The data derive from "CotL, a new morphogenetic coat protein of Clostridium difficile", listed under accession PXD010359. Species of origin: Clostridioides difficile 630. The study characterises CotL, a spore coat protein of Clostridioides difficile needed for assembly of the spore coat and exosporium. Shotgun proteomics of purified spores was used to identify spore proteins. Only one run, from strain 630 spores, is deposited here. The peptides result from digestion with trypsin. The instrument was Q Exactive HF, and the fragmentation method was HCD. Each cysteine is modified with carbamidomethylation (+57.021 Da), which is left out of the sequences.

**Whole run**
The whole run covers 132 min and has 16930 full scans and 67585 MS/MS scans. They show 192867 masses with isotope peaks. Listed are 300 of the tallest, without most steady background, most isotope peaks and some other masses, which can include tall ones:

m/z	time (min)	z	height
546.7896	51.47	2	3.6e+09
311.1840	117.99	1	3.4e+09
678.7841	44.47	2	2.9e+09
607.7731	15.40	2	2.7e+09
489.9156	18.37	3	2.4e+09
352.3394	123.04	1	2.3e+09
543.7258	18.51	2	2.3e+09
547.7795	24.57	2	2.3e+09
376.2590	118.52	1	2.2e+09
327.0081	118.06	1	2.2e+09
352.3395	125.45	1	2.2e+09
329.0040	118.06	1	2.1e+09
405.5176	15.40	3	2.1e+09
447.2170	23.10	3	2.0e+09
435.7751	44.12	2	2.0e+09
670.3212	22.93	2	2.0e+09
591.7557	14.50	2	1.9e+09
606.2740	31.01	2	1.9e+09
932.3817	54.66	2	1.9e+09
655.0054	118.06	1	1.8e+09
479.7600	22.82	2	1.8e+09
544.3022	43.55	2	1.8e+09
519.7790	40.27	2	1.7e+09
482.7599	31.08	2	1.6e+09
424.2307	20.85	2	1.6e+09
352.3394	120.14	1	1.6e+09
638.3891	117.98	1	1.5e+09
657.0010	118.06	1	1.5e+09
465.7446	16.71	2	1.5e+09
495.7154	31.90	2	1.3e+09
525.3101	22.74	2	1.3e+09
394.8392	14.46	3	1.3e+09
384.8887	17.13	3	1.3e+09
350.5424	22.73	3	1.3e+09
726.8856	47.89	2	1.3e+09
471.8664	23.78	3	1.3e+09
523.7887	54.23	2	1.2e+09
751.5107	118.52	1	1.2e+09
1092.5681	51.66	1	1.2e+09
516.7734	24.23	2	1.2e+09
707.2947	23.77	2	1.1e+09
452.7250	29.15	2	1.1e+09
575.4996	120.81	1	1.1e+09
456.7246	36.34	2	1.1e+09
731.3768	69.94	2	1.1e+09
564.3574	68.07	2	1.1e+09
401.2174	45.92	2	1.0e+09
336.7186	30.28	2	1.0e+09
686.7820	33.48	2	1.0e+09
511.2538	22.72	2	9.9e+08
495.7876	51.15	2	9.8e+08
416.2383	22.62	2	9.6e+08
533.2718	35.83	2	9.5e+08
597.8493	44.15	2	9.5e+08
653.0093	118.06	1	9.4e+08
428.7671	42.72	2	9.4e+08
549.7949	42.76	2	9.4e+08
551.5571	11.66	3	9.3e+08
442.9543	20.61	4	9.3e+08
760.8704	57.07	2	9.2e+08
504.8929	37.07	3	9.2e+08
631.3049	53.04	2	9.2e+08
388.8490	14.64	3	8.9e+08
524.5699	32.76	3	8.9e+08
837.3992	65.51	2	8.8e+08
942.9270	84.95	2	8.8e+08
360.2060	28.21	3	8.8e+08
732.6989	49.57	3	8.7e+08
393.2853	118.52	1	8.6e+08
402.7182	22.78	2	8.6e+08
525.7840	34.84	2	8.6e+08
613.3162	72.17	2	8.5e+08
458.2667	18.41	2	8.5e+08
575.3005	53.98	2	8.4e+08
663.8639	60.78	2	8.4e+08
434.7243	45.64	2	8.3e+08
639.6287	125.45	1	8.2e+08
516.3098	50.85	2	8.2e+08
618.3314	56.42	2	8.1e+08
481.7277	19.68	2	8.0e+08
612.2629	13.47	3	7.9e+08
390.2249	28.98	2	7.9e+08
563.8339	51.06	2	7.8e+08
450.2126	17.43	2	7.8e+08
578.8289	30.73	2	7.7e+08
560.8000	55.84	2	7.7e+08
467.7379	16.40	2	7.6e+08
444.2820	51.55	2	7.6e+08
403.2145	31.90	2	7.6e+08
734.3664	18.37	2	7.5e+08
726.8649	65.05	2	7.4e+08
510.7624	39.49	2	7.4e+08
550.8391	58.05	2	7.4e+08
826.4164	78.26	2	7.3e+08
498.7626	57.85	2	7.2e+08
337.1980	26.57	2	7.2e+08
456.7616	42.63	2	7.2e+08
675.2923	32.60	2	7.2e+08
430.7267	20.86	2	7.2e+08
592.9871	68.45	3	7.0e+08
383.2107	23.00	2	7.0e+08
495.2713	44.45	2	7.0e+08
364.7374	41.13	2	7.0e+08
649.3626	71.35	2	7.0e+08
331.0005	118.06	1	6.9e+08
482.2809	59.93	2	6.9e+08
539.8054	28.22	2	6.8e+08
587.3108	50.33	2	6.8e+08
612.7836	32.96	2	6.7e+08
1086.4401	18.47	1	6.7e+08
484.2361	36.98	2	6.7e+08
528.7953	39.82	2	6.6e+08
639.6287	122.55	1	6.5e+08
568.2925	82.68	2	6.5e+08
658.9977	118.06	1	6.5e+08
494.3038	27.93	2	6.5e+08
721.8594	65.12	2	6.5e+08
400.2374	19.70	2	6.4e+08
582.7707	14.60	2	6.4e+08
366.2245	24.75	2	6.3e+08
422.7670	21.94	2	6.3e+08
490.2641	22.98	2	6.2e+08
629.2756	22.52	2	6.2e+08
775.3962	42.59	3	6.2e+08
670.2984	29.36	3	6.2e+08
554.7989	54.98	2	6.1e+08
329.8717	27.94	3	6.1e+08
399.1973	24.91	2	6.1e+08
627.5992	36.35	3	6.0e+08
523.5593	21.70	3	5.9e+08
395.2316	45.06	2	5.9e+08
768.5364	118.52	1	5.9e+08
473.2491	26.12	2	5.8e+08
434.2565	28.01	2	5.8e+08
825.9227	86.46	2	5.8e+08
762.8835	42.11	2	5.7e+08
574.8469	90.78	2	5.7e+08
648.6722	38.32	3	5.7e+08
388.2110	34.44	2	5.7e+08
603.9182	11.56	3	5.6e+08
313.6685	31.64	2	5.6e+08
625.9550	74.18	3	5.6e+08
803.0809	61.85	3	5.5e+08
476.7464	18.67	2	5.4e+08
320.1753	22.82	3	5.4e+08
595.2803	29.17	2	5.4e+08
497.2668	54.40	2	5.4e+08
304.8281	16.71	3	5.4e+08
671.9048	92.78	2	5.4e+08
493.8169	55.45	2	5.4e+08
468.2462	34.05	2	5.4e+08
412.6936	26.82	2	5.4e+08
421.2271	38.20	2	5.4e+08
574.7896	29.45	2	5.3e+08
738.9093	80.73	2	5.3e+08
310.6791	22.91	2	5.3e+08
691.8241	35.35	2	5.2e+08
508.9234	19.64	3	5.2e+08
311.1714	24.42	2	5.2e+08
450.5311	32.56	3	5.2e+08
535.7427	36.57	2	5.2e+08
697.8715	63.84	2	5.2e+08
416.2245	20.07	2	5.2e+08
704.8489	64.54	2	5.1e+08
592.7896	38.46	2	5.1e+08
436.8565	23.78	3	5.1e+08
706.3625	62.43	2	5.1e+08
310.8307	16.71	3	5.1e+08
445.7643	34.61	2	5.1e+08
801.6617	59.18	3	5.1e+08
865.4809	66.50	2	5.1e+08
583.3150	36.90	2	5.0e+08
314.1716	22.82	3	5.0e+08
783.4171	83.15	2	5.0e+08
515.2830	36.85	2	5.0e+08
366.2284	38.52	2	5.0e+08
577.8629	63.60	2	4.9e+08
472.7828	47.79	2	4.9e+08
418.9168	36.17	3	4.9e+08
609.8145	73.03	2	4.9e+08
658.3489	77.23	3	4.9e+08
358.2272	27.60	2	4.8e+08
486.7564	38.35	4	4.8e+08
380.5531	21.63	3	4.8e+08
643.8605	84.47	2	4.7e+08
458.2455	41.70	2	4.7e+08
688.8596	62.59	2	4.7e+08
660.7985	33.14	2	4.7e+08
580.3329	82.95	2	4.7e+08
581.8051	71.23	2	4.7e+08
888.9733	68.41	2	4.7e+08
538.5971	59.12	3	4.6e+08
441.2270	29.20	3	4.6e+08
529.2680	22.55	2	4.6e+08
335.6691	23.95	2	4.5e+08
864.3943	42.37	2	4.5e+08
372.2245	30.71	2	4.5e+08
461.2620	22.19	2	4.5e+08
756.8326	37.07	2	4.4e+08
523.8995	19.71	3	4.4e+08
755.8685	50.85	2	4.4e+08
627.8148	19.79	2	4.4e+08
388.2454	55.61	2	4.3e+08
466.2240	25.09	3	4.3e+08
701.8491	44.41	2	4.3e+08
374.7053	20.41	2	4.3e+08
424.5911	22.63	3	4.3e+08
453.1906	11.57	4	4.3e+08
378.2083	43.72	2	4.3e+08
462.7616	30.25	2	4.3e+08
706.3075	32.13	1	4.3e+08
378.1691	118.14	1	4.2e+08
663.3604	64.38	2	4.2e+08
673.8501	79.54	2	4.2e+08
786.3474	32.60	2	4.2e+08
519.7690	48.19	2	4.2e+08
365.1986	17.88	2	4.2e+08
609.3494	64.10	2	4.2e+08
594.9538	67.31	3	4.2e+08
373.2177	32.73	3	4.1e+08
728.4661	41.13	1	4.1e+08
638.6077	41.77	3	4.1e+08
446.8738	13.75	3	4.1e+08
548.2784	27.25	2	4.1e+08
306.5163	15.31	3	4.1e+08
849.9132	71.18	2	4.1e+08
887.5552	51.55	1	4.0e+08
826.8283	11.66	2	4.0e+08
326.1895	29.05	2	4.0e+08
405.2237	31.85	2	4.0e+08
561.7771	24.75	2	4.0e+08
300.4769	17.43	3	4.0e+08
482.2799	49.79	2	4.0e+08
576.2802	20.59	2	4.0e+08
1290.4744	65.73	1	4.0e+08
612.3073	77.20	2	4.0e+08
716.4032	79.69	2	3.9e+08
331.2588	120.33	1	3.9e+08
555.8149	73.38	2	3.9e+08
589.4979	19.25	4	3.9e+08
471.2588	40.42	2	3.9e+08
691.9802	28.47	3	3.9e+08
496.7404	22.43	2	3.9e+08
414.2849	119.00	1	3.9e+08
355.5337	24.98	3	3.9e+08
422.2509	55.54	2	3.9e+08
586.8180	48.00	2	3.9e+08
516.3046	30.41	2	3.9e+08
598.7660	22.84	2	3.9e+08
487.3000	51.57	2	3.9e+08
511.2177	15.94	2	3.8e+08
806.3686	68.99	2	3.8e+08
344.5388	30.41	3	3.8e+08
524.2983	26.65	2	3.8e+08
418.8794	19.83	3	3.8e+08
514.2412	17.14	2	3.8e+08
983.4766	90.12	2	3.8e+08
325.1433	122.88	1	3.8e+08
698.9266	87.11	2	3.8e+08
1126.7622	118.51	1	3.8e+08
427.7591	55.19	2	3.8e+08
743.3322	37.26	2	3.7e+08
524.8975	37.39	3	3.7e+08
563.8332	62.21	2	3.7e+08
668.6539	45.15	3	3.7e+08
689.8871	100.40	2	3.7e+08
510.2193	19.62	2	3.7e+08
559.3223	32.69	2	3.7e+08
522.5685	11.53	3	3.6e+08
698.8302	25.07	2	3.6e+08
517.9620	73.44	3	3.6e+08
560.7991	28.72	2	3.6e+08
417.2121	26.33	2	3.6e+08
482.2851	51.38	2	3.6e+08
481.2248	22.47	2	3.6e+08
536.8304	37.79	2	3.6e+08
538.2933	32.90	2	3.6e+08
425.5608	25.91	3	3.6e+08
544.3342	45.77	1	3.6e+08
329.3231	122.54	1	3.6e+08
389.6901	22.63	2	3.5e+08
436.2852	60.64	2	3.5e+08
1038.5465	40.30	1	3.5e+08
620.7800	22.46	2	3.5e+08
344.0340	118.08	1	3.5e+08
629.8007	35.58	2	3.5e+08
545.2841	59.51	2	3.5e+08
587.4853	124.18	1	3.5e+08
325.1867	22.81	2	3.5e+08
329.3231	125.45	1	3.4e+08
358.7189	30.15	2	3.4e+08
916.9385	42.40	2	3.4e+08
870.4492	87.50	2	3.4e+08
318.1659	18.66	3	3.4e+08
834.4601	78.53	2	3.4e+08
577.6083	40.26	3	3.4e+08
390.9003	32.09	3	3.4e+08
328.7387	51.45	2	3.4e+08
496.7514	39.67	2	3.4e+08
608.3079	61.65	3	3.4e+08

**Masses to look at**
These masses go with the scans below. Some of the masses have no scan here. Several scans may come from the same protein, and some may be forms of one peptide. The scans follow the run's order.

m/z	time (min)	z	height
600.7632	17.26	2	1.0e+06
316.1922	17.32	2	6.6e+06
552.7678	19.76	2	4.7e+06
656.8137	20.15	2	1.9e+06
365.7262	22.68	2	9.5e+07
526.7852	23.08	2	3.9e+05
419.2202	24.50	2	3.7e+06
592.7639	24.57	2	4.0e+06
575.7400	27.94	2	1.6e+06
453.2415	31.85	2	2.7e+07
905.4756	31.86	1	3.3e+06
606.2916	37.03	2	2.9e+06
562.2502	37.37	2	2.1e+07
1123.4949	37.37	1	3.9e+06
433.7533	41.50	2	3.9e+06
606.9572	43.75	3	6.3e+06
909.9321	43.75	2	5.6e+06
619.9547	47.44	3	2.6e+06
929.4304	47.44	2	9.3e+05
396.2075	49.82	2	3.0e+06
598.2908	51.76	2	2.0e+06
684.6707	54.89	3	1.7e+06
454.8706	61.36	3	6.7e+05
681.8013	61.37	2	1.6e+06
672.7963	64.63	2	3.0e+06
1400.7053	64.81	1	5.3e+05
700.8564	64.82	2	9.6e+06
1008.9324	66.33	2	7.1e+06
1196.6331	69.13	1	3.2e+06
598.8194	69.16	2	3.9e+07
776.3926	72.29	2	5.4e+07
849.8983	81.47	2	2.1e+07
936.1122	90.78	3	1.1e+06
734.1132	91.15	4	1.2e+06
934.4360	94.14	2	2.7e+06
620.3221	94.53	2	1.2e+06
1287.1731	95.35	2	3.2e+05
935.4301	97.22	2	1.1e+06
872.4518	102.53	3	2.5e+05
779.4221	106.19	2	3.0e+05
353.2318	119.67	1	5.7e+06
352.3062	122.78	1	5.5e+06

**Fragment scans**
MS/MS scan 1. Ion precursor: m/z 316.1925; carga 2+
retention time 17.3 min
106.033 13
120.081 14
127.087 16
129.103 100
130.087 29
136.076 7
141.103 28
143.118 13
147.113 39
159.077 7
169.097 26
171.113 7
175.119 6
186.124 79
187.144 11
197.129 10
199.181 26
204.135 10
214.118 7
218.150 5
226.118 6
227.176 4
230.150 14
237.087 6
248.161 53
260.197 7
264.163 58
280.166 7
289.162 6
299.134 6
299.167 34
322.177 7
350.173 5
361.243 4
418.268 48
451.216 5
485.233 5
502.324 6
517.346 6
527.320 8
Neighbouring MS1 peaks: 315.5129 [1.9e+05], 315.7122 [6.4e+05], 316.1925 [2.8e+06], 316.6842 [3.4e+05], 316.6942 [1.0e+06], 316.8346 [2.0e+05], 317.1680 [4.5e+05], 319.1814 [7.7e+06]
Interpreted peaks: no assignments
Ranked matches: none found

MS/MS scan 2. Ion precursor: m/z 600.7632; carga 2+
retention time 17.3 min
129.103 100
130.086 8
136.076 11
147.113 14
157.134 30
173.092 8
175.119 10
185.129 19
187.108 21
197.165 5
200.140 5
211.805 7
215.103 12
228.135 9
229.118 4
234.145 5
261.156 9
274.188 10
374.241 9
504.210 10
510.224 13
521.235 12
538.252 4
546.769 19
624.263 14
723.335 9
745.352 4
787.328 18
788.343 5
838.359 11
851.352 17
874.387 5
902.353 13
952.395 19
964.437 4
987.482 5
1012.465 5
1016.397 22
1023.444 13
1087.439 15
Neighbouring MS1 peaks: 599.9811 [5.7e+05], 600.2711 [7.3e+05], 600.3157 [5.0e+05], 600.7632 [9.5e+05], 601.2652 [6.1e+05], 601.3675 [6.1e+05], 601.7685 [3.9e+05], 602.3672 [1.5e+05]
Interpreted peaks:
y1 +K	147.113
y4 +SM[Oxidation]E	510.224
y5 +N	624.263
y6 +Y	787.328
y7 +D	902.353
y8 +N	1016.397
y9 +A	1087.439
b2 +IA	185.129
y1-H2O	129.103
y1-NH3	130.086
y6-CH4SO	723.335
y7-CH4SO	838.359
y8-CH4SO	952.395
y9-CH4SO	1023.444
a2	157.134
imm(Y)	136.076
Ranked matches:
* IANDYNSM[Oxidation]EK - high, 99%

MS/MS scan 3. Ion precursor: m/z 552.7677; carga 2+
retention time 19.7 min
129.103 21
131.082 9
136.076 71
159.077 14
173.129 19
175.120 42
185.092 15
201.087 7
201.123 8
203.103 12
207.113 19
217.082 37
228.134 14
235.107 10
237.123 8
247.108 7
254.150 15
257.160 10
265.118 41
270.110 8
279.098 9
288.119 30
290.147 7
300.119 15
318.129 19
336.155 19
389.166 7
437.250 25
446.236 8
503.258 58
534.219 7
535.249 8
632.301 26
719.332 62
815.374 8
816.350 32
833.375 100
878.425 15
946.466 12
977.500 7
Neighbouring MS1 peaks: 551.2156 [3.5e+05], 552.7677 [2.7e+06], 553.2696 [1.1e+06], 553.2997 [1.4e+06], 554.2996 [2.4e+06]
Interpreted peaks:
y1 +R	175.120
y2 +D	290.147
y4 +GV	446.236
y5 +G	503.258
y6 +E	632.301
y7 +S	719.332
y8 +N	833.375
y9 +I	946.466
b2 +AS	159.077
y8-NH3	816.350
b3-H2O	254.150
a2	131.082
int(SI-CO)	173.129
int(SI)	201.123
int(SE)	217.082
int(IN)	228.134
Ranked matches:
* ASINSEGGVDR - high, 99%

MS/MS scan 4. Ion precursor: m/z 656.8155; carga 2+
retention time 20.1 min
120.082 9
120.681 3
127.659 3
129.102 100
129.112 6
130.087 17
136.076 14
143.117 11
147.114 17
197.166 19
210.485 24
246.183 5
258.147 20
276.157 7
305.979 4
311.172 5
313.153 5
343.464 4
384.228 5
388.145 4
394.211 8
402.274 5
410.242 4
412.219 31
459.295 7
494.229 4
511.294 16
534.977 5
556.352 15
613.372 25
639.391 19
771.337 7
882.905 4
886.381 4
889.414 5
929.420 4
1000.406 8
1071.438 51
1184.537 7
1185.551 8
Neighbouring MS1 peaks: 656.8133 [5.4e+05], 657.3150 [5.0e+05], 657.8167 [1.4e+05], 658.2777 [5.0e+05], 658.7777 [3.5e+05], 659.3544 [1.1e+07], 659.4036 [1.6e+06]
Interpreted peaks:
y1 +K	147.114
y2 +E	276.157
y4 +SM	494.229
y6 +YN	771.337
y8 +ND	1000.406
y9 +A	1071.438
y10 +I	1184.537
y1-H2O	129.102
y1-NH3	130.087
y2-H2O	258.147
b4-NH3	410.242
b8-NH3	889.414
imm(Y)	136.076
y10 13C	1185.551
Ranked matches:
* KIANDYNSMEK - high, 99%

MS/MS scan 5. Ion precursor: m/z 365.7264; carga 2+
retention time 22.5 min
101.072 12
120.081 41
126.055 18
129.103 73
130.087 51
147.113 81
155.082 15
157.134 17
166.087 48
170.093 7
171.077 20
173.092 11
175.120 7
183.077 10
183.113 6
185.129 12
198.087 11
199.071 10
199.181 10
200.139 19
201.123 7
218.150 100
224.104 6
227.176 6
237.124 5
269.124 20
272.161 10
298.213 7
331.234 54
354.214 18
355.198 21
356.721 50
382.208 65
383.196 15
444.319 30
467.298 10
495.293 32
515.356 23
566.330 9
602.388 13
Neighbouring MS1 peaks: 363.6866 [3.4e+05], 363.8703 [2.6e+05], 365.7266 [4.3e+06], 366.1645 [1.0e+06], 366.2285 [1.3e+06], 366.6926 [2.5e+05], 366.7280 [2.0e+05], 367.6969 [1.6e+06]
Interpreted peaks:
y1 +K	147.113
y2 +A	218.150
y3 +I	331.234
y4 +L	444.319
y5 +A	515.356
y6 +S	602.388
y1-H2O	129.103
y1-NH3	130.087
y2-H2O	200.139
y2-NH3	201.123
b2-H2O	198.087
b2-NH3	199.071
b3-H2O	269.124
b4-H2O	382.208
b4-NH3	383.196
b5-H2O	495.293
b6-H2O	566.330
a1	101.072
p-H2O²⁺	356.721
int(AL-CO)	157.134
int(AL)	185.129
int(LI-CO)	199.181
int(LI)	227.176
int(SAL)	272.161
int(ALI)	298.213
Ranked matches:
* QSALIAK - medium, 80%
* QSAIIAK - very low, 15%

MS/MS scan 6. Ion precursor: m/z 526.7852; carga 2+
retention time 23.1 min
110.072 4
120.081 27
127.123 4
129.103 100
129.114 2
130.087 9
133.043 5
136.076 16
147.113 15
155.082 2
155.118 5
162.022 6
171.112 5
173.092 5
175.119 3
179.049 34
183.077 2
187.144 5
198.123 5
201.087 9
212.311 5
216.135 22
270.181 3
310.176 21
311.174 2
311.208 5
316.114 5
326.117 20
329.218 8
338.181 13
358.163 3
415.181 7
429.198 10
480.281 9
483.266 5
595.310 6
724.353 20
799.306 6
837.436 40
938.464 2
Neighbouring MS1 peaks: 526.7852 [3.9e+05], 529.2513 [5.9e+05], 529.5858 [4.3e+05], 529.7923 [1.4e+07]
Interpreted peaks:
y1 +K	147.113
y2 +Y	310.176
y4 +AV	480.281
y5 +D	595.310
y6 +E	724.353
y7 +I	837.436
y8²⁺ +K	483.266
b2 +SK	216.135
b3 +I	329.218
y1-H2O	129.103
y1-NH3	130.087
b2-H2O	198.123
b3-H2O	311.208
int(EDA)	316.114
int(IED)	358.163
int(EDAV)	415.181
int(IEDA)	429.198
imm(Y)	136.076
Ranked matches:
* SKIEDAVYK - high, 99%

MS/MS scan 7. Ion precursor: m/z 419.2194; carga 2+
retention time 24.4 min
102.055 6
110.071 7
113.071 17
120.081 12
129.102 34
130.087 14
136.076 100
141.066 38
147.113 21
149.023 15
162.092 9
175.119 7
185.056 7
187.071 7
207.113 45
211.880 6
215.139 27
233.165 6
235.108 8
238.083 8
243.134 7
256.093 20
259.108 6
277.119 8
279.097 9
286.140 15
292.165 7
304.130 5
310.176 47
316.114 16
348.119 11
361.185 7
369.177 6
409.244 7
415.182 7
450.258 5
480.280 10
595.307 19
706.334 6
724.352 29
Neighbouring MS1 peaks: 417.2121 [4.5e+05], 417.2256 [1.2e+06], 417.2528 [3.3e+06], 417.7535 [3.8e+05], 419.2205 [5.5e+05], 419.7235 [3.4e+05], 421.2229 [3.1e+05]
Against scan 6, this peptide measures about 215.13 Da lighter. Shared peaks include scan 6's y1, y2, y4, y5 and y6.
Interpreted peaks:
y1 +K	147.113
y2 +Y	310.176
y3 +V	409.244
y4 +A	480.280
y5 +D	595.307
y6 +E	724.352
b2 +IE	243.134
y1-H2O	129.102
y1-NH3	130.087
y2-H2O	292.165
y6-H2O	706.334
a2	215.139
int(DA)	187.071
int(DAV)	286.140
int(EDA)	316.114
int(EDAV)	415.182
imm(E)	102.055
imm(Y)	136.076
Ranked matches:
* IEDAVYK - high, 98%

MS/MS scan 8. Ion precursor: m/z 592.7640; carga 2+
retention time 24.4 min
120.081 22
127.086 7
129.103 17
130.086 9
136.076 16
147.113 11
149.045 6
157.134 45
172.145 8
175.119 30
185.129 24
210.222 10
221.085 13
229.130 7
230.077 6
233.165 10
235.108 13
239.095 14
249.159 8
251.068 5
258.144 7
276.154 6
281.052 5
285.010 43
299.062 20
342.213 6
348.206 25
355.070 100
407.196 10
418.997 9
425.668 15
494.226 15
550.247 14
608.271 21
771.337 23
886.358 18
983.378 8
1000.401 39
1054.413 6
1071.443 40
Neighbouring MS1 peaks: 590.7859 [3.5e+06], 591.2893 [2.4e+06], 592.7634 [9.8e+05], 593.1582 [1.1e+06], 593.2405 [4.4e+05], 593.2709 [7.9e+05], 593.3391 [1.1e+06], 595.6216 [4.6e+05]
Against scan 2, this peptide measures about 16.00 Da lighter. Recurring here: that scan's b2 and y1. Shifted by that mass: scan 2's y4 to 494.226, y5 to 608.271, y6 to 771.337, y7 to 886.358, y8 to 1000.401.
Interpreted peaks:
y1 +K	147.113
y2 +E	276.154
y3 +M	407.196
y4 +S	494.226
y5 +N	608.271
y6 +Y	771.337
y7 +D	886.358
y8 +N	1000.401
y9 +A	1071.443
b2 +IA	185.129
y1-H2O	129.103
y1-NH3	130.086
y2-H2O	258.144
y8-NH3	983.378
y9-NH3	1054.413
a2	157.134
int(ND)	230.077
imm(Y)	136.076
Ranked matches:
* IANDYNSMEK - high, 99%

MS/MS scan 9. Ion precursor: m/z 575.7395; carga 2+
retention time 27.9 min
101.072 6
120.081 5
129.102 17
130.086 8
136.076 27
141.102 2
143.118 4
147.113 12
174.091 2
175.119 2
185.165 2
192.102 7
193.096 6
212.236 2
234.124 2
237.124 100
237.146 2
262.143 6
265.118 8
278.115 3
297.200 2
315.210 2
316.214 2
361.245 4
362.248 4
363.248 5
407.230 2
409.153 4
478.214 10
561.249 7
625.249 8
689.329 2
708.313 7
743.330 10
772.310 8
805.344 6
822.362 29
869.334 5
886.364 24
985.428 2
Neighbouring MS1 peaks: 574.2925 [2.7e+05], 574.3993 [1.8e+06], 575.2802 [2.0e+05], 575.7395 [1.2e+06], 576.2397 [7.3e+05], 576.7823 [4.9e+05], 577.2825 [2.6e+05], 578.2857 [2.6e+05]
Interpreted peaks:
y1 +K	147.113
y2 +D	262.143
y4 +SE	478.214
y5 +M[Oxidation]	625.249
y6 +F	772.310
y7 +N	886.364
b2 +TY	265.118
y1-H2O	129.102
y1-NH3	130.086
y5-CH4SO	561.249
y7-CH4SO	822.362
y7-NH3	869.334
y8-CH4SO	985.428
a2	237.124
int(YN)	278.115
int(NFM[Oxidation])	409.153
imm(F)	120.081
imm(Y)	136.076
Ranked matches:
* TYNFM[Oxidation]SEDK - high, 99%

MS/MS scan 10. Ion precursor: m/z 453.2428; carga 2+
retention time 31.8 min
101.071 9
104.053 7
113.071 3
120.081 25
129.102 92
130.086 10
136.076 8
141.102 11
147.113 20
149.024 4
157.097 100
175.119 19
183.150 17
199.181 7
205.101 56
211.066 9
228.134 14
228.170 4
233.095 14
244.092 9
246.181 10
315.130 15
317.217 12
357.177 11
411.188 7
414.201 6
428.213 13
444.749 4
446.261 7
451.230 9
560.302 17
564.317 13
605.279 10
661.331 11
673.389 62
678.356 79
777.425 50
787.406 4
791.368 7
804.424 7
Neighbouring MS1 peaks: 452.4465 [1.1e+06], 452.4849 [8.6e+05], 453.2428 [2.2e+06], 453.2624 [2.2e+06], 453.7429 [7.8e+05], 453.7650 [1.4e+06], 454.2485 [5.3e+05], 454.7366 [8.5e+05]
Interpreted peaks:
y1 +K	147.113
y2 +V	246.181
y3 +A	317.217
y4 +E	446.261
y5 +N	560.302
y6 +L	673.389
y7 +M	804.424
b2 +TM	233.095
y1-H2O	129.102
y1-NH3	130.086
y7-NH3	787.406
a2	205.101
int(NEA)	315.130
int(LNE)	357.177
int(NEAV)	414.201
int(LNEA)	428.213
imm(M)	104.053
Ranked matches:
* TMLNEAVK - high, 99%
Probably mixed in: KVNLFER, charge 2, m/z 453.26; its peaks: y1 175.119, b2 228.170, y3 451.230, y4 564.317, y5 678.356, y6 777.425

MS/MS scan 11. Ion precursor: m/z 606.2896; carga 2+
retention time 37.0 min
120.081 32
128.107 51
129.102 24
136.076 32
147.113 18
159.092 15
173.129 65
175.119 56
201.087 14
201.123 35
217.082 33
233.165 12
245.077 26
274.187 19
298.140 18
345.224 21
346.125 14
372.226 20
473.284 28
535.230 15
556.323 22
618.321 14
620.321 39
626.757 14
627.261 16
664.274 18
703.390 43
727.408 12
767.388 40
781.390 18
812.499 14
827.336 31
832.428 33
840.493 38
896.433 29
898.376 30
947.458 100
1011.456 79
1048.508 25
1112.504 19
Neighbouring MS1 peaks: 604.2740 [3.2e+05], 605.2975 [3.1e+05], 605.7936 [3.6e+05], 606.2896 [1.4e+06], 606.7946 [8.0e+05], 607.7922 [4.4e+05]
Interpreted peaks:
y1 +R	175.119
y2 +V	274.187
y3 +A	345.224
y4 +Q	473.284
y5 +M[Oxidation]	620.321
y6 +F	767.388
y7 +E	896.433
y8 +D	1011.456
y9 +T	1112.504
b2 +VT	201.123
y5-CH4SO	556.323
y6-CH4SO	703.390
y7-CH4SO	832.428
y8-CH4SO	947.458
y9-CH4SO	1048.508
b3-H2O	298.140
a2	173.129
int(TD)	217.082
int(DE)	245.077
int(TDE)	346.125
imm(F)	120.081
Ranked matches:
* VTDEFM[Oxidation]QAVR - high, 99%

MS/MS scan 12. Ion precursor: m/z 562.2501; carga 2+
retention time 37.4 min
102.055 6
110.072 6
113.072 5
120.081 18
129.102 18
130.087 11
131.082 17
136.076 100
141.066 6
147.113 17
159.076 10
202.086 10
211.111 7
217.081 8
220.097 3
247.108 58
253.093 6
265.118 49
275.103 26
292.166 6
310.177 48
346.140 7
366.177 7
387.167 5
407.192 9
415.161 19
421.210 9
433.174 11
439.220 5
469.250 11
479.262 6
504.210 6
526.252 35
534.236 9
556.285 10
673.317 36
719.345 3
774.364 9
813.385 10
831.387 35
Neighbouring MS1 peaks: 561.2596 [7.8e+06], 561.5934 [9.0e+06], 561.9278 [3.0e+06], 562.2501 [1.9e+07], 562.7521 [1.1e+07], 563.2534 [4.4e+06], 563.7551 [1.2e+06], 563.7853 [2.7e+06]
Interpreted peaks:
y1 +K	147.113
y2 +Y	310.177
y3 +E	439.220
y4 +S	526.252
y5 +F	673.317
y6 +T	774.364
y7 +G	831.387
y1-H2O	129.102
y1-NH3	130.087
y2-H2O	292.166
y3-H2O	421.210
y7-H2O	813.385
y7-H2O²⁺	407.192
b2-H2O	275.103
b4-H2O	433.174
a1	102.055
a2	265.118
int(GT-CO)	131.082
int(GT-H2O)	141.066
int(GT)	159.076
int(SE)	217.081
imm(F)	120.081
imm(Y)	136.076
Ranked matches:
* EYGTFSEYK - high, 99%

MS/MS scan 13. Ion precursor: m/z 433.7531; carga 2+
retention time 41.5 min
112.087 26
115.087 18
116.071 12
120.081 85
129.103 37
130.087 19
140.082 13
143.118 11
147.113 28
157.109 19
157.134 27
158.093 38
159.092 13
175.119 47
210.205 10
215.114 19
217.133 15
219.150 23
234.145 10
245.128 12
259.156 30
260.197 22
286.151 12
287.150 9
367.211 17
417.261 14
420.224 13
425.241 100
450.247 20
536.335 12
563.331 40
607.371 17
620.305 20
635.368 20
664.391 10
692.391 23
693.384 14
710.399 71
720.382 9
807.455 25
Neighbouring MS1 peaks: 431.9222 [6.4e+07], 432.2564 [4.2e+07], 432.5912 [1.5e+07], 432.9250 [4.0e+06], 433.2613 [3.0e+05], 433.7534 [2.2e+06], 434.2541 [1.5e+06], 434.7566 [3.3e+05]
Interpreted peaks:
y1 +R	175.119
y4 +FAG	450.247
y5 +L	563.331
y6 +F	710.399
b3 +RFL	417.261
b5 +FA	635.368
b6 +G	692.391
y1-H2O	157.109
y1-NH3	158.093
y2-NH3	215.114
y3-NH3	286.151
b2-NH3	287.150
a5	607.371
a6	664.391
p-NH3²⁺	425.241
imm(R-NH3)	112.087
imm(F)	120.081
Ranked matches:
* RFLFAGR - high, 99%

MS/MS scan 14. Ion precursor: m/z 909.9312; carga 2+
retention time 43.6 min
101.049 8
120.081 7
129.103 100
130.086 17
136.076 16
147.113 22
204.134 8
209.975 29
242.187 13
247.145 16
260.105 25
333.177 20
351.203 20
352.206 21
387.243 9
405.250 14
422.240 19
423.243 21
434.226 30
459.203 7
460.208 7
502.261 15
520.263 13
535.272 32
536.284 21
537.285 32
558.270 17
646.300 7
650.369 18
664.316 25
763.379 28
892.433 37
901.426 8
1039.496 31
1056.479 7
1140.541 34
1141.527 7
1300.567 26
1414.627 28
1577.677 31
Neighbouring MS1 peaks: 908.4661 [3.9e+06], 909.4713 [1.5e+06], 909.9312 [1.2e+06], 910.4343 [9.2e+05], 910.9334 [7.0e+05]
Interpreted peaks:
y1 +K	147.113
y3 +GE	333.177
y4 +T	434.226
y5 +T	535.272
y6 +E	664.316
y7 +V	763.379
y8 +E	892.433
y9 +F	1039.496
y10 +T	1140.541
y11 +C	1300.567
y12 +N	1414.627
y13 +Y	1577.677
b2 +KL	242.187
b3 +Y	405.250
b8	1056.479
y1-H2O	129.103
y1-NH3	130.086
y6-H2O	646.300
b3-H2O	387.243
b4-NH3	502.261
p-NH3²⁺	901.426
imm(F)	120.081
imm(Y)	136.076
Ranked matches:
* KLYNCTFEVETTGEK - high, 99%

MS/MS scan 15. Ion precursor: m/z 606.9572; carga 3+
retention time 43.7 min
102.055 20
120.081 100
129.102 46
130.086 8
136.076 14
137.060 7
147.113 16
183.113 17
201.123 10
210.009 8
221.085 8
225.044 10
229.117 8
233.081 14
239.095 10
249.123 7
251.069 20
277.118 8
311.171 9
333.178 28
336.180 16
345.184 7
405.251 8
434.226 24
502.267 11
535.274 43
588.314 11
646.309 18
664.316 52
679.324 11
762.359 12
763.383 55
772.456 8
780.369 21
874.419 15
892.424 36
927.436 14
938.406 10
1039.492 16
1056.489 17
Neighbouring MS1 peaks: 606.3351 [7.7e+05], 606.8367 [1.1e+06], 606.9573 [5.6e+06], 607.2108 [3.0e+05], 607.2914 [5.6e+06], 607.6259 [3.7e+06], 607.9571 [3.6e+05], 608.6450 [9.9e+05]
Same neutral mass as scan 14, in a different charge state and at about the same time. Recurring here: scan 14's y1, y3, y4, y5, y6, y7, y8 and y9.
Interpreted peaks:
y1 +K	147.113
y3 +GE	333.178
y4 +T	434.226
y5 +T	535.274
y6 +E	664.316
y7 +V	763.383
y8 +E	892.424
y9 +F	1039.492
b3 +KLY	405.251
b5 +NC	679.324
b6 +T	780.369
b7 +F	927.436
b8 +E	1056.489
y1-H2O	129.102
y1-NH3	130.086
y6-H2O	646.309
y8-H2O	874.419
b4-NH3	502.267
b6-H2O	762.359
int(EV-CO)	201.123
int(EV)	229.117
int(TF)	249.123
int(FE)	277.118
imm(E)	102.055
imm(F)	120.081
imm(Y)	136.076
Ranked matches:
* KLYNCTFEVETTGEK - high, 99%

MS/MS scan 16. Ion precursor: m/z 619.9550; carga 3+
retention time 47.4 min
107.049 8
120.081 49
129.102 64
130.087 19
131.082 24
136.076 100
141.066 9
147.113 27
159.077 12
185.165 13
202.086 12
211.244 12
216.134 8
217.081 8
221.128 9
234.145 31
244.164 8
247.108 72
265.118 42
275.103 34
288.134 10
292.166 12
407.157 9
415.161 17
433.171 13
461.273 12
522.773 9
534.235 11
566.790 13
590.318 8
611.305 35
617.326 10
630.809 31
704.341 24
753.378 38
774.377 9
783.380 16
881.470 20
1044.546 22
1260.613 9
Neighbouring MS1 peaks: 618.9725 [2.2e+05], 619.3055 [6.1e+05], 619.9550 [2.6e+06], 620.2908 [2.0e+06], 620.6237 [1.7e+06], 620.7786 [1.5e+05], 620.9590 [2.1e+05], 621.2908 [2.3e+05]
Against scan 12, this peptide measures about 734.36 Da heavier. The peaks in common include that scan's y1. Moved by the same mass: that scan's y2 to 1044.546 (y8 here), y4 to 1260.613 (y10 here).
Interpreted peaks:
y1 +K	147.113
y2 +S	234.145
y4 +NI	461.273
y5 +E	590.318
y6 +Y	753.378
y7 +K	881.470
y8 +Y	1044.546
y8²⁺	522.773
y10 +SE	1260.613
y10²⁺	630.809
y11²⁺ +F	704.341
y13²⁺ +GT	783.380
y1-H2O	129.102
y1-NH3	130.087
y2-H2O	216.134
y13-H2O²⁺	774.377
b2-H2O	275.103
b4-H2O	433.171
a2	265.118
int(GT-CO)	131.082
int(GT-H2O)	141.066
int(GT)	159.077
int(SE)	217.081
int(YK)	292.166
int(YEN)	407.157
imm(F)	120.081
imm(Y)	136.076
Ranked matches:
* EYGTFSEYKYENISK - high, 99%

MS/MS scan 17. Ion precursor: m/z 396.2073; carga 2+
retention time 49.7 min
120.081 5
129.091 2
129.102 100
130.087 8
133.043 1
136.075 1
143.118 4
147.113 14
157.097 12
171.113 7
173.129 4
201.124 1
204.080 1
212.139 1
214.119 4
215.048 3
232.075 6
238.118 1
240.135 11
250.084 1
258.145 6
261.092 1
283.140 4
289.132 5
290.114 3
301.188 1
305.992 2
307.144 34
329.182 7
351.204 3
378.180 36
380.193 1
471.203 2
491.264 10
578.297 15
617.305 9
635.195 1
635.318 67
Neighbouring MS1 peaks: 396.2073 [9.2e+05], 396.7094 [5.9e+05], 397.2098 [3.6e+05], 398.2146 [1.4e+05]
Interpreted peaks:
y1 +K	147.113
y3 +CA	378.180
y4 +L	491.264
y1-H2O	129.102
y1-NH3	130.087
y2-NH3	201.124
b3-H2O	283.140
imm(C(cam))	133.043
Ranked matches:
* KGDLCAK - low, 50%

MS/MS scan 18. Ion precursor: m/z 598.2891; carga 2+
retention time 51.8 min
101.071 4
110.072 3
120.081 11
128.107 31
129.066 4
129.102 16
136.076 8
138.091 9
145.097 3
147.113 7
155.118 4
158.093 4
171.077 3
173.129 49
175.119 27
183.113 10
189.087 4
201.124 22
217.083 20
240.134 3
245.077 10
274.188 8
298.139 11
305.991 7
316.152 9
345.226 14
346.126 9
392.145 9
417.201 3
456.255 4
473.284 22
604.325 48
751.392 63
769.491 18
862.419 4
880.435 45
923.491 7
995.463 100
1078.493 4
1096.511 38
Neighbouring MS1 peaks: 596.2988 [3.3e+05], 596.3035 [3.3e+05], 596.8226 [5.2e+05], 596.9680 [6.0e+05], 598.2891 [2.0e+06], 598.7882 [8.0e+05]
Relative to scan 11, this peptide measures about 16.00 Da lighter. Shared peaks include scan 11's b2, y1, y2, y3 and y4. Shifted by that mass: scan 11's y5 to 604.325, y6 to 751.392, y7 to 880.435, y8 to 995.463, y9 to 1096.511.
Interpreted peaks:
y1 +R	175.119
y2 +V	274.188
y3 +A	345.226
y4 +Q	473.284
y5 +M	604.325
y6 +F	751.392
y7 +E	880.435
y8 +D	995.463
y9 +T	1096.511
b2 +VT	201.124
b3 +D	316.152
y1-NH3	158.093
y4-NH3	456.255
y7-H2O	862.419
y9-H2O	1078.493
b2-H2O	183.113
b3-H2O	298.139
a2	173.129
int(TD-CO)	189.087
int(TD)	217.083
int(DE)	245.077
int(TDE)	346.126
int(DEF)	392.145
imm(Q)	101.071
imm(F)	120.081
Ranked matches:
* VTDEFMQAVR - fairly high, 90%

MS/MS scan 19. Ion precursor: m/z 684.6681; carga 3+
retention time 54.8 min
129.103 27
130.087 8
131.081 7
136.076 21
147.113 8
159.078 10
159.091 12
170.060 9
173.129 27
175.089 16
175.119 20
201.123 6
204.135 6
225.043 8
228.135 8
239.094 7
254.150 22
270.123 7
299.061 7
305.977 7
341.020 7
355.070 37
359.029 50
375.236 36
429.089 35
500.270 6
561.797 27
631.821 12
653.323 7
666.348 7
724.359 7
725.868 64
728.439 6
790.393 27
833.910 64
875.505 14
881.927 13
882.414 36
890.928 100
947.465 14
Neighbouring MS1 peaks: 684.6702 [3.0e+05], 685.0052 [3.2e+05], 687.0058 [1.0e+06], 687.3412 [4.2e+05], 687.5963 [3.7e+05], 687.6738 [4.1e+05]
Interpreted peaks:
y1 +R	175.119
y3 +IS	375.236
y5 +YD	653.323
y6 +A	724.359
y9²⁺ +REL	561.797
y13²⁺	725.868
y14²⁺ +E	790.393
y15²⁺ +S	833.910
y16²⁺ +N	890.928
y17²⁺ +I	947.465
b2 +AS	159.078
y16-H2O²⁺	881.927
y16-NH3²⁺	882.414
b3-H2O	254.150
a2	131.081
int(SI-CO)	173.129
int(SI)	201.123
int(IN)	228.135
imm(Y)	136.076
Ranked matches:
* ASINSEGGVDRELAYDISR - high, 99%

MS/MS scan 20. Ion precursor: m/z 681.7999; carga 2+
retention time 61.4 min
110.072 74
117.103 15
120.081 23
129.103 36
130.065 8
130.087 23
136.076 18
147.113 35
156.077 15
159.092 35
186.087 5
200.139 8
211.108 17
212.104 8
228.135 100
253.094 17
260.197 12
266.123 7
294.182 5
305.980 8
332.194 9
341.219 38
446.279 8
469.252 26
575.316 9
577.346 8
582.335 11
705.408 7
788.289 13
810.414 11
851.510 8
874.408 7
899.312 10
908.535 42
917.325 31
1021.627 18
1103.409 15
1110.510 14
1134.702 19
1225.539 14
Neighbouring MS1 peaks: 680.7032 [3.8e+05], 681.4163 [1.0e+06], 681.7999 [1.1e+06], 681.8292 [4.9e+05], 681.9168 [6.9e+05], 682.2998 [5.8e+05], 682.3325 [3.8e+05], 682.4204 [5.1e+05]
Interpreted peaks:
y1 +K	147.113
y2 +I	260.197
y3 +W	446.279
y4 +E	575.316
y9	1110.510
y10 +N[Deamidated]	1225.539
b2 +HN[Deamidated]	253.094
b7	788.289
b8 +E	917.325
b9 +W	1103.409
y1-H2O	129.103
y1-NH3	130.087
b8-H2O	899.312
imm(H)	110.072
imm(F)	120.081
imm(W)	159.092
Ranked matches:
* HN[Deamidated]GESFDEWIK - high, 99%

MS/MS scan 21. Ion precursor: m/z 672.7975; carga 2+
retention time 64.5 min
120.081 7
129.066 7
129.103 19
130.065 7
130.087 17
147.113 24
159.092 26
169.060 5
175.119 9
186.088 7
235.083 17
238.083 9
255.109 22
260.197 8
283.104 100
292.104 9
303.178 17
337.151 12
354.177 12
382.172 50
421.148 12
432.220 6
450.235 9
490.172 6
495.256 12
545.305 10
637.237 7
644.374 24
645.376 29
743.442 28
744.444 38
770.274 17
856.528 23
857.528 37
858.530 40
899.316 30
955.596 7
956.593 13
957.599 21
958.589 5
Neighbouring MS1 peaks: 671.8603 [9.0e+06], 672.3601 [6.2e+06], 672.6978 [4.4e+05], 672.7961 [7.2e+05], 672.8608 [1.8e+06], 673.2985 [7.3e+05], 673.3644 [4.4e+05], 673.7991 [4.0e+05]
Against scan 20, this peptide measures about 18.00 Da lighter. Recurring here: that scan's y1 and y2. Moved by the same mass: scan 20's b2 to 235.083, b7 to 770.274, b8 to 899.316.
Interpreted peaks:
y1 +K	147.113
y2 +I	260.197
b2 +HN[Ammonia-loss]	235.083
b3 +G	292.104
b4 +E	421.148
b7 +SFD	770.274
b8 +E	899.316
y1-H2O	129.103
y1-NH3	130.087
b5-H2O	490.172
b6-H2O	637.237
imm(F)	120.081
imm(W)	159.092
Ranked matches:
* HN[Ammonia-loss]GESFDEWIK - medium, 70%

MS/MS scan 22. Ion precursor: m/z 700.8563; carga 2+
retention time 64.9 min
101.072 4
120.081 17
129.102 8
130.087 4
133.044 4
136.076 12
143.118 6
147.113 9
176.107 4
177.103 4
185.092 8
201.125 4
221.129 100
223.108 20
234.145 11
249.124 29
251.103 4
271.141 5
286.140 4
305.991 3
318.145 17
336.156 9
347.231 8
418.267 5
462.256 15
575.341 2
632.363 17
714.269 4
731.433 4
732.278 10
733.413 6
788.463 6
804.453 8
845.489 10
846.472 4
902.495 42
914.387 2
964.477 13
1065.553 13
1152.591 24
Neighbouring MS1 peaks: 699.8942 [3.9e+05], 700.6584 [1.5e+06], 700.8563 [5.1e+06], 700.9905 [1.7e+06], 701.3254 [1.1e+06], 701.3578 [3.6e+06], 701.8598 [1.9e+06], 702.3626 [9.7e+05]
Interpreted peaks:
y1 +K	147.113
y2 +S	234.145
y3 +I	347.231
y4 +D	462.256
y5 +I	575.341
y6 +G	632.363
y7 +V	731.433
y10 +GGG	902.495
y11 +Y	1065.553
y12 +S	1152.591
b2 +TF	249.124
b3 +S	336.156
y1-H2O	129.102
y1-NH3	130.087
b3-H2O	318.145
a2	221.129
int(IS)	201.125
int(SY-CO)	223.108
int(SY)	251.103
int(GGGV)	271.141
int(GID)	286.140
imm(F)	120.081
imm(Y)	136.076
Ranked matches:
* TFSYGGGVGIDISK - high, 99%

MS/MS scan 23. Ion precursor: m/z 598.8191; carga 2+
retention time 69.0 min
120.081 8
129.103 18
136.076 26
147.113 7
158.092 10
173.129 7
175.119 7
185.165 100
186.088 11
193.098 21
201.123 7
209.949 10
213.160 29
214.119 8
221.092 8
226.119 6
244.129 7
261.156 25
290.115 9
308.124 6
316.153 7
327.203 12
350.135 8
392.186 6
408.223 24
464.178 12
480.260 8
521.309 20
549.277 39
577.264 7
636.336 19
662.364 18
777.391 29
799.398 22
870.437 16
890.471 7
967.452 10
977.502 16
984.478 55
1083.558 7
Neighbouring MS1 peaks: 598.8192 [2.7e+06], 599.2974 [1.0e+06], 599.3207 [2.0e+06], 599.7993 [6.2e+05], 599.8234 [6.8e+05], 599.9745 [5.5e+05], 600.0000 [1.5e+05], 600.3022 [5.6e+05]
Interpreted peaks:
y1 +K	147.113
y2 +N	261.156
y3 +F	408.223
y4 +L	521.309
y5 +D	636.336
y6 +Y	799.398
y7 +A	870.437
y8 +N	984.478
y9 +V	1083.558
b2 +IV	213.160
b3 +N	327.203
y1-H2O	129.103
y2-NH3	244.129
y8-NH3	967.452
a2	185.165
int(NA-CO)	158.092
int(NA)	186.088
int(VN)	214.119
int(AYD)	350.135
int(NAYD)	464.178
imm(F)	120.081
imm(Y)	136.076
Ranked matches:
* IVNAYDLFNK - high, 99%

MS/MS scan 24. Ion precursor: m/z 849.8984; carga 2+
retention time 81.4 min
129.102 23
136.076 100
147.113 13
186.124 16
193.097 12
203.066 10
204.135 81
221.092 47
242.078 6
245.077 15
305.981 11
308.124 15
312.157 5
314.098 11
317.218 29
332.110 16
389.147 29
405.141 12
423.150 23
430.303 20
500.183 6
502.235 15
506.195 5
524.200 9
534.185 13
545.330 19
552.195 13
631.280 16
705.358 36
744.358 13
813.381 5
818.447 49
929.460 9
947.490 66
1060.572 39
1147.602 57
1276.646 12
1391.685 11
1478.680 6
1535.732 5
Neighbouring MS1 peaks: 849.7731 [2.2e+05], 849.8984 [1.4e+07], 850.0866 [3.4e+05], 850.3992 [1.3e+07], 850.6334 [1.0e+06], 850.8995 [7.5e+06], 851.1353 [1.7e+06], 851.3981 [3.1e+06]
Interpreted peaks:
y1 +K	147.113
y2 +G	204.135
y3 +I	317.218
y4 +L	430.303
y5 +D	545.330
y6 +C	705.358
y7 +L	818.447
y8 +E	947.490
y9 +L	1060.572
y10 +S	1147.602
y11 +E	1276.646
y12 +D	1391.685
y14 +GS	1535.732
b2 +YG	221.092
b3 +S	308.124
b4 +D	423.150
b5 +E	552.195
y1-H2O	129.102
y2-H2O	186.124
b4-H2O	405.141
b5-H2O	534.185
a2	193.097
a5	524.200
int(SD)	203.066
int(DE)	245.077
int(SDE-H2O)	314.098
int(SDE)	332.110
int(LCD)	389.147
int(LCDL)	502.235
imm(Y)	136.076
Ranked matches:
* YGSDESLELCDLIGK - high, 99%

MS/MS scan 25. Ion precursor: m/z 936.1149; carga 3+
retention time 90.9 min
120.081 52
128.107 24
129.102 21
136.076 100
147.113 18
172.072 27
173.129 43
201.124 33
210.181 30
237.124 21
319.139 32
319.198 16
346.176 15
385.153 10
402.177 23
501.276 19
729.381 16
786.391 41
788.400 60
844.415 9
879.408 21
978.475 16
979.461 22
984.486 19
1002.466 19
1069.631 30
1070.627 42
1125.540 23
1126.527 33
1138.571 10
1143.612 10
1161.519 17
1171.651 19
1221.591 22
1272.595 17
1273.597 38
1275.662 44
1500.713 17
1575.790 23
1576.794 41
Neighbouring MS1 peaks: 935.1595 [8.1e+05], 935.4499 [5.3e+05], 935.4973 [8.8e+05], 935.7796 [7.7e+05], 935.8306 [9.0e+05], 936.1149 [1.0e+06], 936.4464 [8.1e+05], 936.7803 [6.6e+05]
Interpreted peaks:
y1 +K	147.113
y3 +TA	319.198
y10	1138.571
y14	1575.790
y14²⁺	788.400
b2 +VT	201.124
y1-H2O	129.102
y15-NH3²⁺	844.415
b3-H2O	346.176
a2	173.129
imm(F)	120.081
imm(Y)	136.076
y14 13C	1576.794
Ranked matches:
* VTYSNCYVIEPPKDSIEDIFDTAK via the M+2 peak - very low, 30%
* VTYSN[Deamidated]CYVIEPPKDSIEDIFDTAK via the M+1 peak - very low, 30%

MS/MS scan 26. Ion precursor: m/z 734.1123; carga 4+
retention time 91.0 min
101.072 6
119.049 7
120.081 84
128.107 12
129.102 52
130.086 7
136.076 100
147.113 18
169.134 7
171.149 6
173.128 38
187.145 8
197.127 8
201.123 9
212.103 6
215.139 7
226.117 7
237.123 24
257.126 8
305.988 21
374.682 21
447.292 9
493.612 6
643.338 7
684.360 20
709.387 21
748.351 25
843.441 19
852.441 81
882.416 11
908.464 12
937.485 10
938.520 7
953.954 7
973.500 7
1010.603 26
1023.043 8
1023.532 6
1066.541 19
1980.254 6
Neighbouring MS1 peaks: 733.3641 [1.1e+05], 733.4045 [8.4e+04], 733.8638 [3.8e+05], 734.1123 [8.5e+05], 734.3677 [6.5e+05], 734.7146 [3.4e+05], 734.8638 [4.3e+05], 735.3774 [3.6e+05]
Interpreted peaks:
y1 +K	147.113
y4 +TAK	447.292
y6 +FD	709.387
y9 +EDI	1066.541
y15²⁺	852.441
y17²⁺ +IE	973.500
y18²⁺ +V	1023.043
b2 +VT	201.123
y1-H2O	129.102
y1-NH3	130.086
y15-H2O²⁺	843.441
a2	173.128
imm(F)	120.081
imm(Y)	136.076
Ranked matches:
* VTYSNCYVIEPPKDSIEDIFDTAKK via the M+1 peak - fairly high, 85%

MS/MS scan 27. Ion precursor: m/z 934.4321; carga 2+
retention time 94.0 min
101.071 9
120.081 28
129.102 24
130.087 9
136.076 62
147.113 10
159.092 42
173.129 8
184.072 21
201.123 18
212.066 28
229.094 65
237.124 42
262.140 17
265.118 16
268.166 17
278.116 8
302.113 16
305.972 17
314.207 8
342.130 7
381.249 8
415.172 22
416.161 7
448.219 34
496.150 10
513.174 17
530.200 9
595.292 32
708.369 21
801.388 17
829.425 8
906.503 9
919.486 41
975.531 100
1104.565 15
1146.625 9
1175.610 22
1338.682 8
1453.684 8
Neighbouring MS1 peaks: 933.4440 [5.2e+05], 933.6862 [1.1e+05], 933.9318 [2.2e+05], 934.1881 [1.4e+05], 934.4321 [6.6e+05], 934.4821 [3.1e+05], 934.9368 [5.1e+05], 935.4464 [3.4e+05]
Interpreted peaks:
y1 +K	147.113
y2 +D	262.140
y3 +W	448.219
y4 +F	595.292
y5 +L	708.369
y8 +PGI	975.531
y9 +E	1104.565
y10 +A	1175.610
y11 +Y	1338.682
y12 +D	1453.684
b2 +NN	229.094
b3 +W	415.172
b4 +D	530.200
y1-H2O	129.102
y1-NH3	130.087
b2-NH3	212.066
b4-NH3	513.174
int(PGI)	268.166
int(WD)	302.113
int(PGIL)	381.249
imm(F)	120.081
imm(Y)	136.076
imm(W)	159.092
Ranked matches:
* NNWDYAEPGILFWDK - high, 99%

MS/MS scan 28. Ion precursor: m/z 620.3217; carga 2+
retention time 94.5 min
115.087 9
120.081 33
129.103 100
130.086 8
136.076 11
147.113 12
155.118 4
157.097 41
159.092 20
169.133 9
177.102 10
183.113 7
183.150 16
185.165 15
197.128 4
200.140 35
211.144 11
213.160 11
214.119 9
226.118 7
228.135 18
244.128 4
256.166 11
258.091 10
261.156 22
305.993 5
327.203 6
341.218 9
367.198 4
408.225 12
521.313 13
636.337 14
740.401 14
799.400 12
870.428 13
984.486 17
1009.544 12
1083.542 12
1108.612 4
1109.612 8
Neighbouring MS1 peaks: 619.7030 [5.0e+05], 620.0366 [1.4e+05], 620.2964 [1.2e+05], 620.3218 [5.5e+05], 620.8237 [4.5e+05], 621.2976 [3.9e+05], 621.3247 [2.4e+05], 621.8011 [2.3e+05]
Compared with scan 23, the neutral mass is about 43.01 Da heavier. The peaks in common include scan 23's y2, y3, y4, y5, y6, y7, y8 and y9. Moved by the same mass: scan 23's b2 to 256.166.
Interpreted peaks:
y1 +K	147.113
y2 +N	261.156
y3 +F	408.225
y4 +L	521.313
y5 +D	636.337
y6 +Y	799.400
y7 +A	870.428
y8 +N	984.486
y9 +V	1083.542
b1 +[Carbamyl]-I	157.097
b2 +V	256.166
y1-NH3	130.086
y2-NH3	244.128
a1	129.103
int(VN)	214.119
imm(F)	120.081
imm(Y)	136.076
Ranked matches:
* [Carbamyl]-IVNAYDLFNK - fairly high, 90%

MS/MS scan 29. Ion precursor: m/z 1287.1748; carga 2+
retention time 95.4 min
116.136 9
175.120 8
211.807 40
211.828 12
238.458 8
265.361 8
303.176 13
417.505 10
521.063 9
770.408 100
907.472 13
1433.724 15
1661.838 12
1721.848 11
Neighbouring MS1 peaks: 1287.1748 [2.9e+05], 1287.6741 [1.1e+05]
Interpreted peaks:
y1 +R	175.120
y2 +Q	303.176
y6	770.408
y7 +H	907.472
y12	1433.724
y14 +LD	1661.838
Ranked matches:
* EAVVALNDVLDEGLNLHPLQEQR via the M+1 peak - fairly high, 90%

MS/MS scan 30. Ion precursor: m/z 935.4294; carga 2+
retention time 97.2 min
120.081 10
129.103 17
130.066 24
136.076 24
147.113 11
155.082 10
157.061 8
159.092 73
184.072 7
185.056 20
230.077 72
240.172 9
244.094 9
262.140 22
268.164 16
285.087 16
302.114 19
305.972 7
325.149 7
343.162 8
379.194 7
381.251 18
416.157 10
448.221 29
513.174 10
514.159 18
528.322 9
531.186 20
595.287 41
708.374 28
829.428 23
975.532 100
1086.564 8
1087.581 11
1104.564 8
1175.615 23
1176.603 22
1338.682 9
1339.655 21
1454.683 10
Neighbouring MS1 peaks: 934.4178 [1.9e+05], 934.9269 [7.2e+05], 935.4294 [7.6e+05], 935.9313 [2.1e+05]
Interpreted peaks:
y1 +K	147.113
y2 +D	262.140
y3 +W	448.221
y4 +F	595.287
y5 +L	708.374
y8 +PGI	975.532
y9 +E	1104.564
y10 +A	1175.615
y11 +Y	1338.682
b2 +NN[Deamidated]	230.077
b3 +W	416.157
b4 +D	531.186
y1-H2O	129.103
y9-H2O	1086.564
b4-H2O	513.174
b4-NH3	514.159
int(PG)	155.082
int(PGI)	268.164
int(N[Deamidated]W)	302.114
int(PGIL)	381.251
int(PGILF)	528.322
imm(F)	120.081
imm(Y)	136.076
imm(W)	159.092
Ranked matches:
* NN[Deamidated]WDYAEPGILFWDK via the M+1 peak - medium, 65%
* N[Deamidated]NWDYAEPGILFWDK via the M+1 peak - very low, 25%

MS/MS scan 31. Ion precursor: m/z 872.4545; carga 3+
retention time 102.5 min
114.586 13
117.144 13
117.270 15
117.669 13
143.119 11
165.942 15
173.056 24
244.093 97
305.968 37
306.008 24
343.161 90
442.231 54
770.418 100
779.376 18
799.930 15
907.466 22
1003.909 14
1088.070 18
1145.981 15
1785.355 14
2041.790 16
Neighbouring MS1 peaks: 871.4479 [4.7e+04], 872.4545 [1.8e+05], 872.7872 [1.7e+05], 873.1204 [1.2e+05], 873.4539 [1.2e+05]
Interpreted peaks:
y6	770.418
y7 +H	907.466
b1 +[Carbamyl]-E	173.056
b2 +A	244.093
b3 +V	343.161
b4 +V	442.231
Ranked matches:
* [Carbamyl]-EAVVALNDVLDEGLNLHPLQEQR - low, 40%

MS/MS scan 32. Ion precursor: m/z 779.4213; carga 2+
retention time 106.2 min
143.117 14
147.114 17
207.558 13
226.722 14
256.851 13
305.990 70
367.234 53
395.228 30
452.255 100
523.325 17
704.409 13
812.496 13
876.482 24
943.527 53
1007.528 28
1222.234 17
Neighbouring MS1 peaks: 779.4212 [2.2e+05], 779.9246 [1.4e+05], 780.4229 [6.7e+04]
Interpreted peaks:
y1 +K	147.114
y8	876.482
y9 +M	1007.528
b4	395.228
b5 +G	452.255
y9-CH4SO	943.527
a4	367.234
Ranked matches:
* [Gln->pyro-Glu]-QIGLGVMGIADM[Oxidation]LIK - medium, 65%
* [Gln->pyro-Glu]-QIGIGVMGIADM[Oxidation]LIK - very low, 15%

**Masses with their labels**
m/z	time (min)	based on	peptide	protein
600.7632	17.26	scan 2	IANDYNSM[Oxidation]EK	Vitamin B12-dependent ribonucleotide reductase (Q18BC3)
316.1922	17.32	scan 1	not assigned	-
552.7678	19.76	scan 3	ASINSEGGVDR	Vitamin B12-dependent ribonucleotide reductase (Q18BC3)
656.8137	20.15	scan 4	KIANDYNSMEK	Vitamin B12-dependent ribonucleotide reductase (Q18BC3)
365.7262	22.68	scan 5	QSALIAK (I or L uncertain)	Vitamin B12-dependent ribonucleotide reductase (Q18BC3)
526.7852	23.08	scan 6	SKIEDAVYK	Vitamin B12-dependent ribonucleotide reductase (Q18BC3)
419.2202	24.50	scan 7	IEDAVYK	Vitamin B12-dependent ribonucleotide reductase (Q18BC3)
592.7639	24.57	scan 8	IANDYNSMEK	Vitamin B12-dependent ribonucleotide reductase (Q18BC3)
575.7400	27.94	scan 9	TYNFM[Oxidation]SEDK	Vitamin B12-dependent ribonucleotide reductase (Q18BC3)
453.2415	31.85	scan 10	TMLNEAVK	Vitamin B12-dependent ribonucleotide reductase (Q18BC3)
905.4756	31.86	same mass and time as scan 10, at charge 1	TMLNEAVK	Vitamin B12-dependent ribonucleotide reductase (Q18BC3)
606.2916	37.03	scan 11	VTDEFM[Oxidation]QAVR	Vitamin B12-dependent ribonucleotide reductase (Q18BC3)
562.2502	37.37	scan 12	EYGTFSEYK	Vitamin B12-dependent ribonucleotide reductase (Q18BC3)
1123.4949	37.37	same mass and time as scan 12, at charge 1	EYGTFSEYK	Vitamin B12-dependent ribonucleotide reductase (Q18BC3)
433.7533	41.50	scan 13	RFLFAGR	Vitamin B12-dependent ribonucleotide reductase (Q18BC3)
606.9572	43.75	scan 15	KLYNCTFEVETTGEK	Vitamin B12-dependent ribonucleotide reductase (Q18BC3)
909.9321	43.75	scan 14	KLYNCTFEVETTGEK	Vitamin B12-dependent ribonucleotide reductase (Q18BC3)
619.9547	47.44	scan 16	EYGTFSEYKYENISK	Vitamin B12-dependent ribonucleotide reductase (Q18BC3)
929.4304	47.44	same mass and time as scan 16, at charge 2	EYGTFSEYKYENISK	Vitamin B12-dependent ribonucleotide reductase (Q18BC3)
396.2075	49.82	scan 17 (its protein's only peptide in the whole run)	KGDLCAK (uncertain)	Transcriptional regulator (A0AAX3H3N5), if the peptide is right (rests on one peptide)
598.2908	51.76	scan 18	VTDEFMQAVR	Vitamin B12-dependent ribonucleotide reductase (Q18BC3)
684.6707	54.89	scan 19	ASINSEGGVDRELAYDISR	Vitamin B12-dependent ribonucleotide reductase (Q18BC3)
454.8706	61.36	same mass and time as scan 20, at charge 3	HN[Deamidated]GESFDEWIK	Vitamin B12-dependent ribonucleotide reductase (Q18BC3)
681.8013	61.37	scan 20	HN[Deamidated]GESFDEWIK	Vitamin B12-dependent ribonucleotide reductase (Q18BC3)
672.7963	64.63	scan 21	HN[Ammonia-loss]GESFDEWIK (uncertain)	Vitamin B12-dependent ribonucleotide reductase (Q18BC3), if the peptide is right
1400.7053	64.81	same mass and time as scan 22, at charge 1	TFSYGGGVGIDISK	Vitamin B12-dependent ribonucleotide reductase (Q18BC3)
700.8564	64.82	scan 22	TFSYGGGVGIDISK	Vitamin B12-dependent ribonucleotide reductase (Q18BC3)
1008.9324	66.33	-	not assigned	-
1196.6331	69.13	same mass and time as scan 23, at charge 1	IVNAYDLFNK	Vitamin B12-dependent ribonucleotide reductase (Q18BC3)
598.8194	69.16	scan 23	IVNAYDLFNK	Vitamin B12-dependent ribonucleotide reductase (Q18BC3)
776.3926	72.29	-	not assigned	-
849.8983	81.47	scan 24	YGSDESLELCDLIGK	Vitamin B12-dependent ribonucleotide reductase (Q18BC3)
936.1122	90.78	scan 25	VTYSNCYVIEPPKDSIEDIFDTAK via the M+2 peak (only a guess)	Vitamin B12-dependent ribonucleotide reductase (Q18BC3), if the peptide is right
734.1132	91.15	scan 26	VTYSNCYVIEPPKDSIEDIFDTAKK via the M+1 peak	Vitamin B12-dependent ribonucleotide reductase (Q18BC3)
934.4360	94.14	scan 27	NNWDYAEPGILFWDK	Vitamin B12-dependent ribonucleotide reductase (Q18BC3)
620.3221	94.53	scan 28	[Carbamyl]-IVNAYDLFNK	Vitamin B12-dependent ribonucleotide reductase (Q18BC3)
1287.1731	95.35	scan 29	EAVVALNDVLDEGLNLHPLQEQR via the M+1 peak	Vitamin B12-dependent ribonucleotide reductase (Q18BC3)
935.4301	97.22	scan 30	NN[Deamidated]WDYAEPGILFWDK via the M+1 peak (uncertain)	Vitamin B12-dependent ribonucleotide reductase (Q18BC3)
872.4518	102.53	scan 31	[Carbamyl]-EAVVALNDVLDEGLNLHPLQEQR (only a guess)	Vitamin B12-dependent ribonucleotide reductase (Q18BC3), if the peptide is right
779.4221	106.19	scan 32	[Gln->pyro-Glu]-QIGLGVMGIADM[Oxidation]LIK (uncertain)	Vitamin B12-dependent ribonucleotide reductase (Q18BC3), if the peptide is right
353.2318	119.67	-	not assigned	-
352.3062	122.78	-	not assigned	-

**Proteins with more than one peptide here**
- Scans 2, 3, 4, 5, 6, 7, 8, 9, 10, 11, 12, 13, 14, 15, 16, 18, 19, 20, 22, 23, 24, 26, 27, 28, 29 and 30: 21 peptides of Vitamin B12-dependent ribonucleotide reductase (CD630_12610, Q18BC3). These scans cover residues 17-55, 113-123, 140-146, 160-184, 188-201, 275-284, 287-301, 305-314, 318-332, 335-343, 396-418 and 445-489 of its 729 residues. Scans 21, 25, 31 and 32 may belong here too.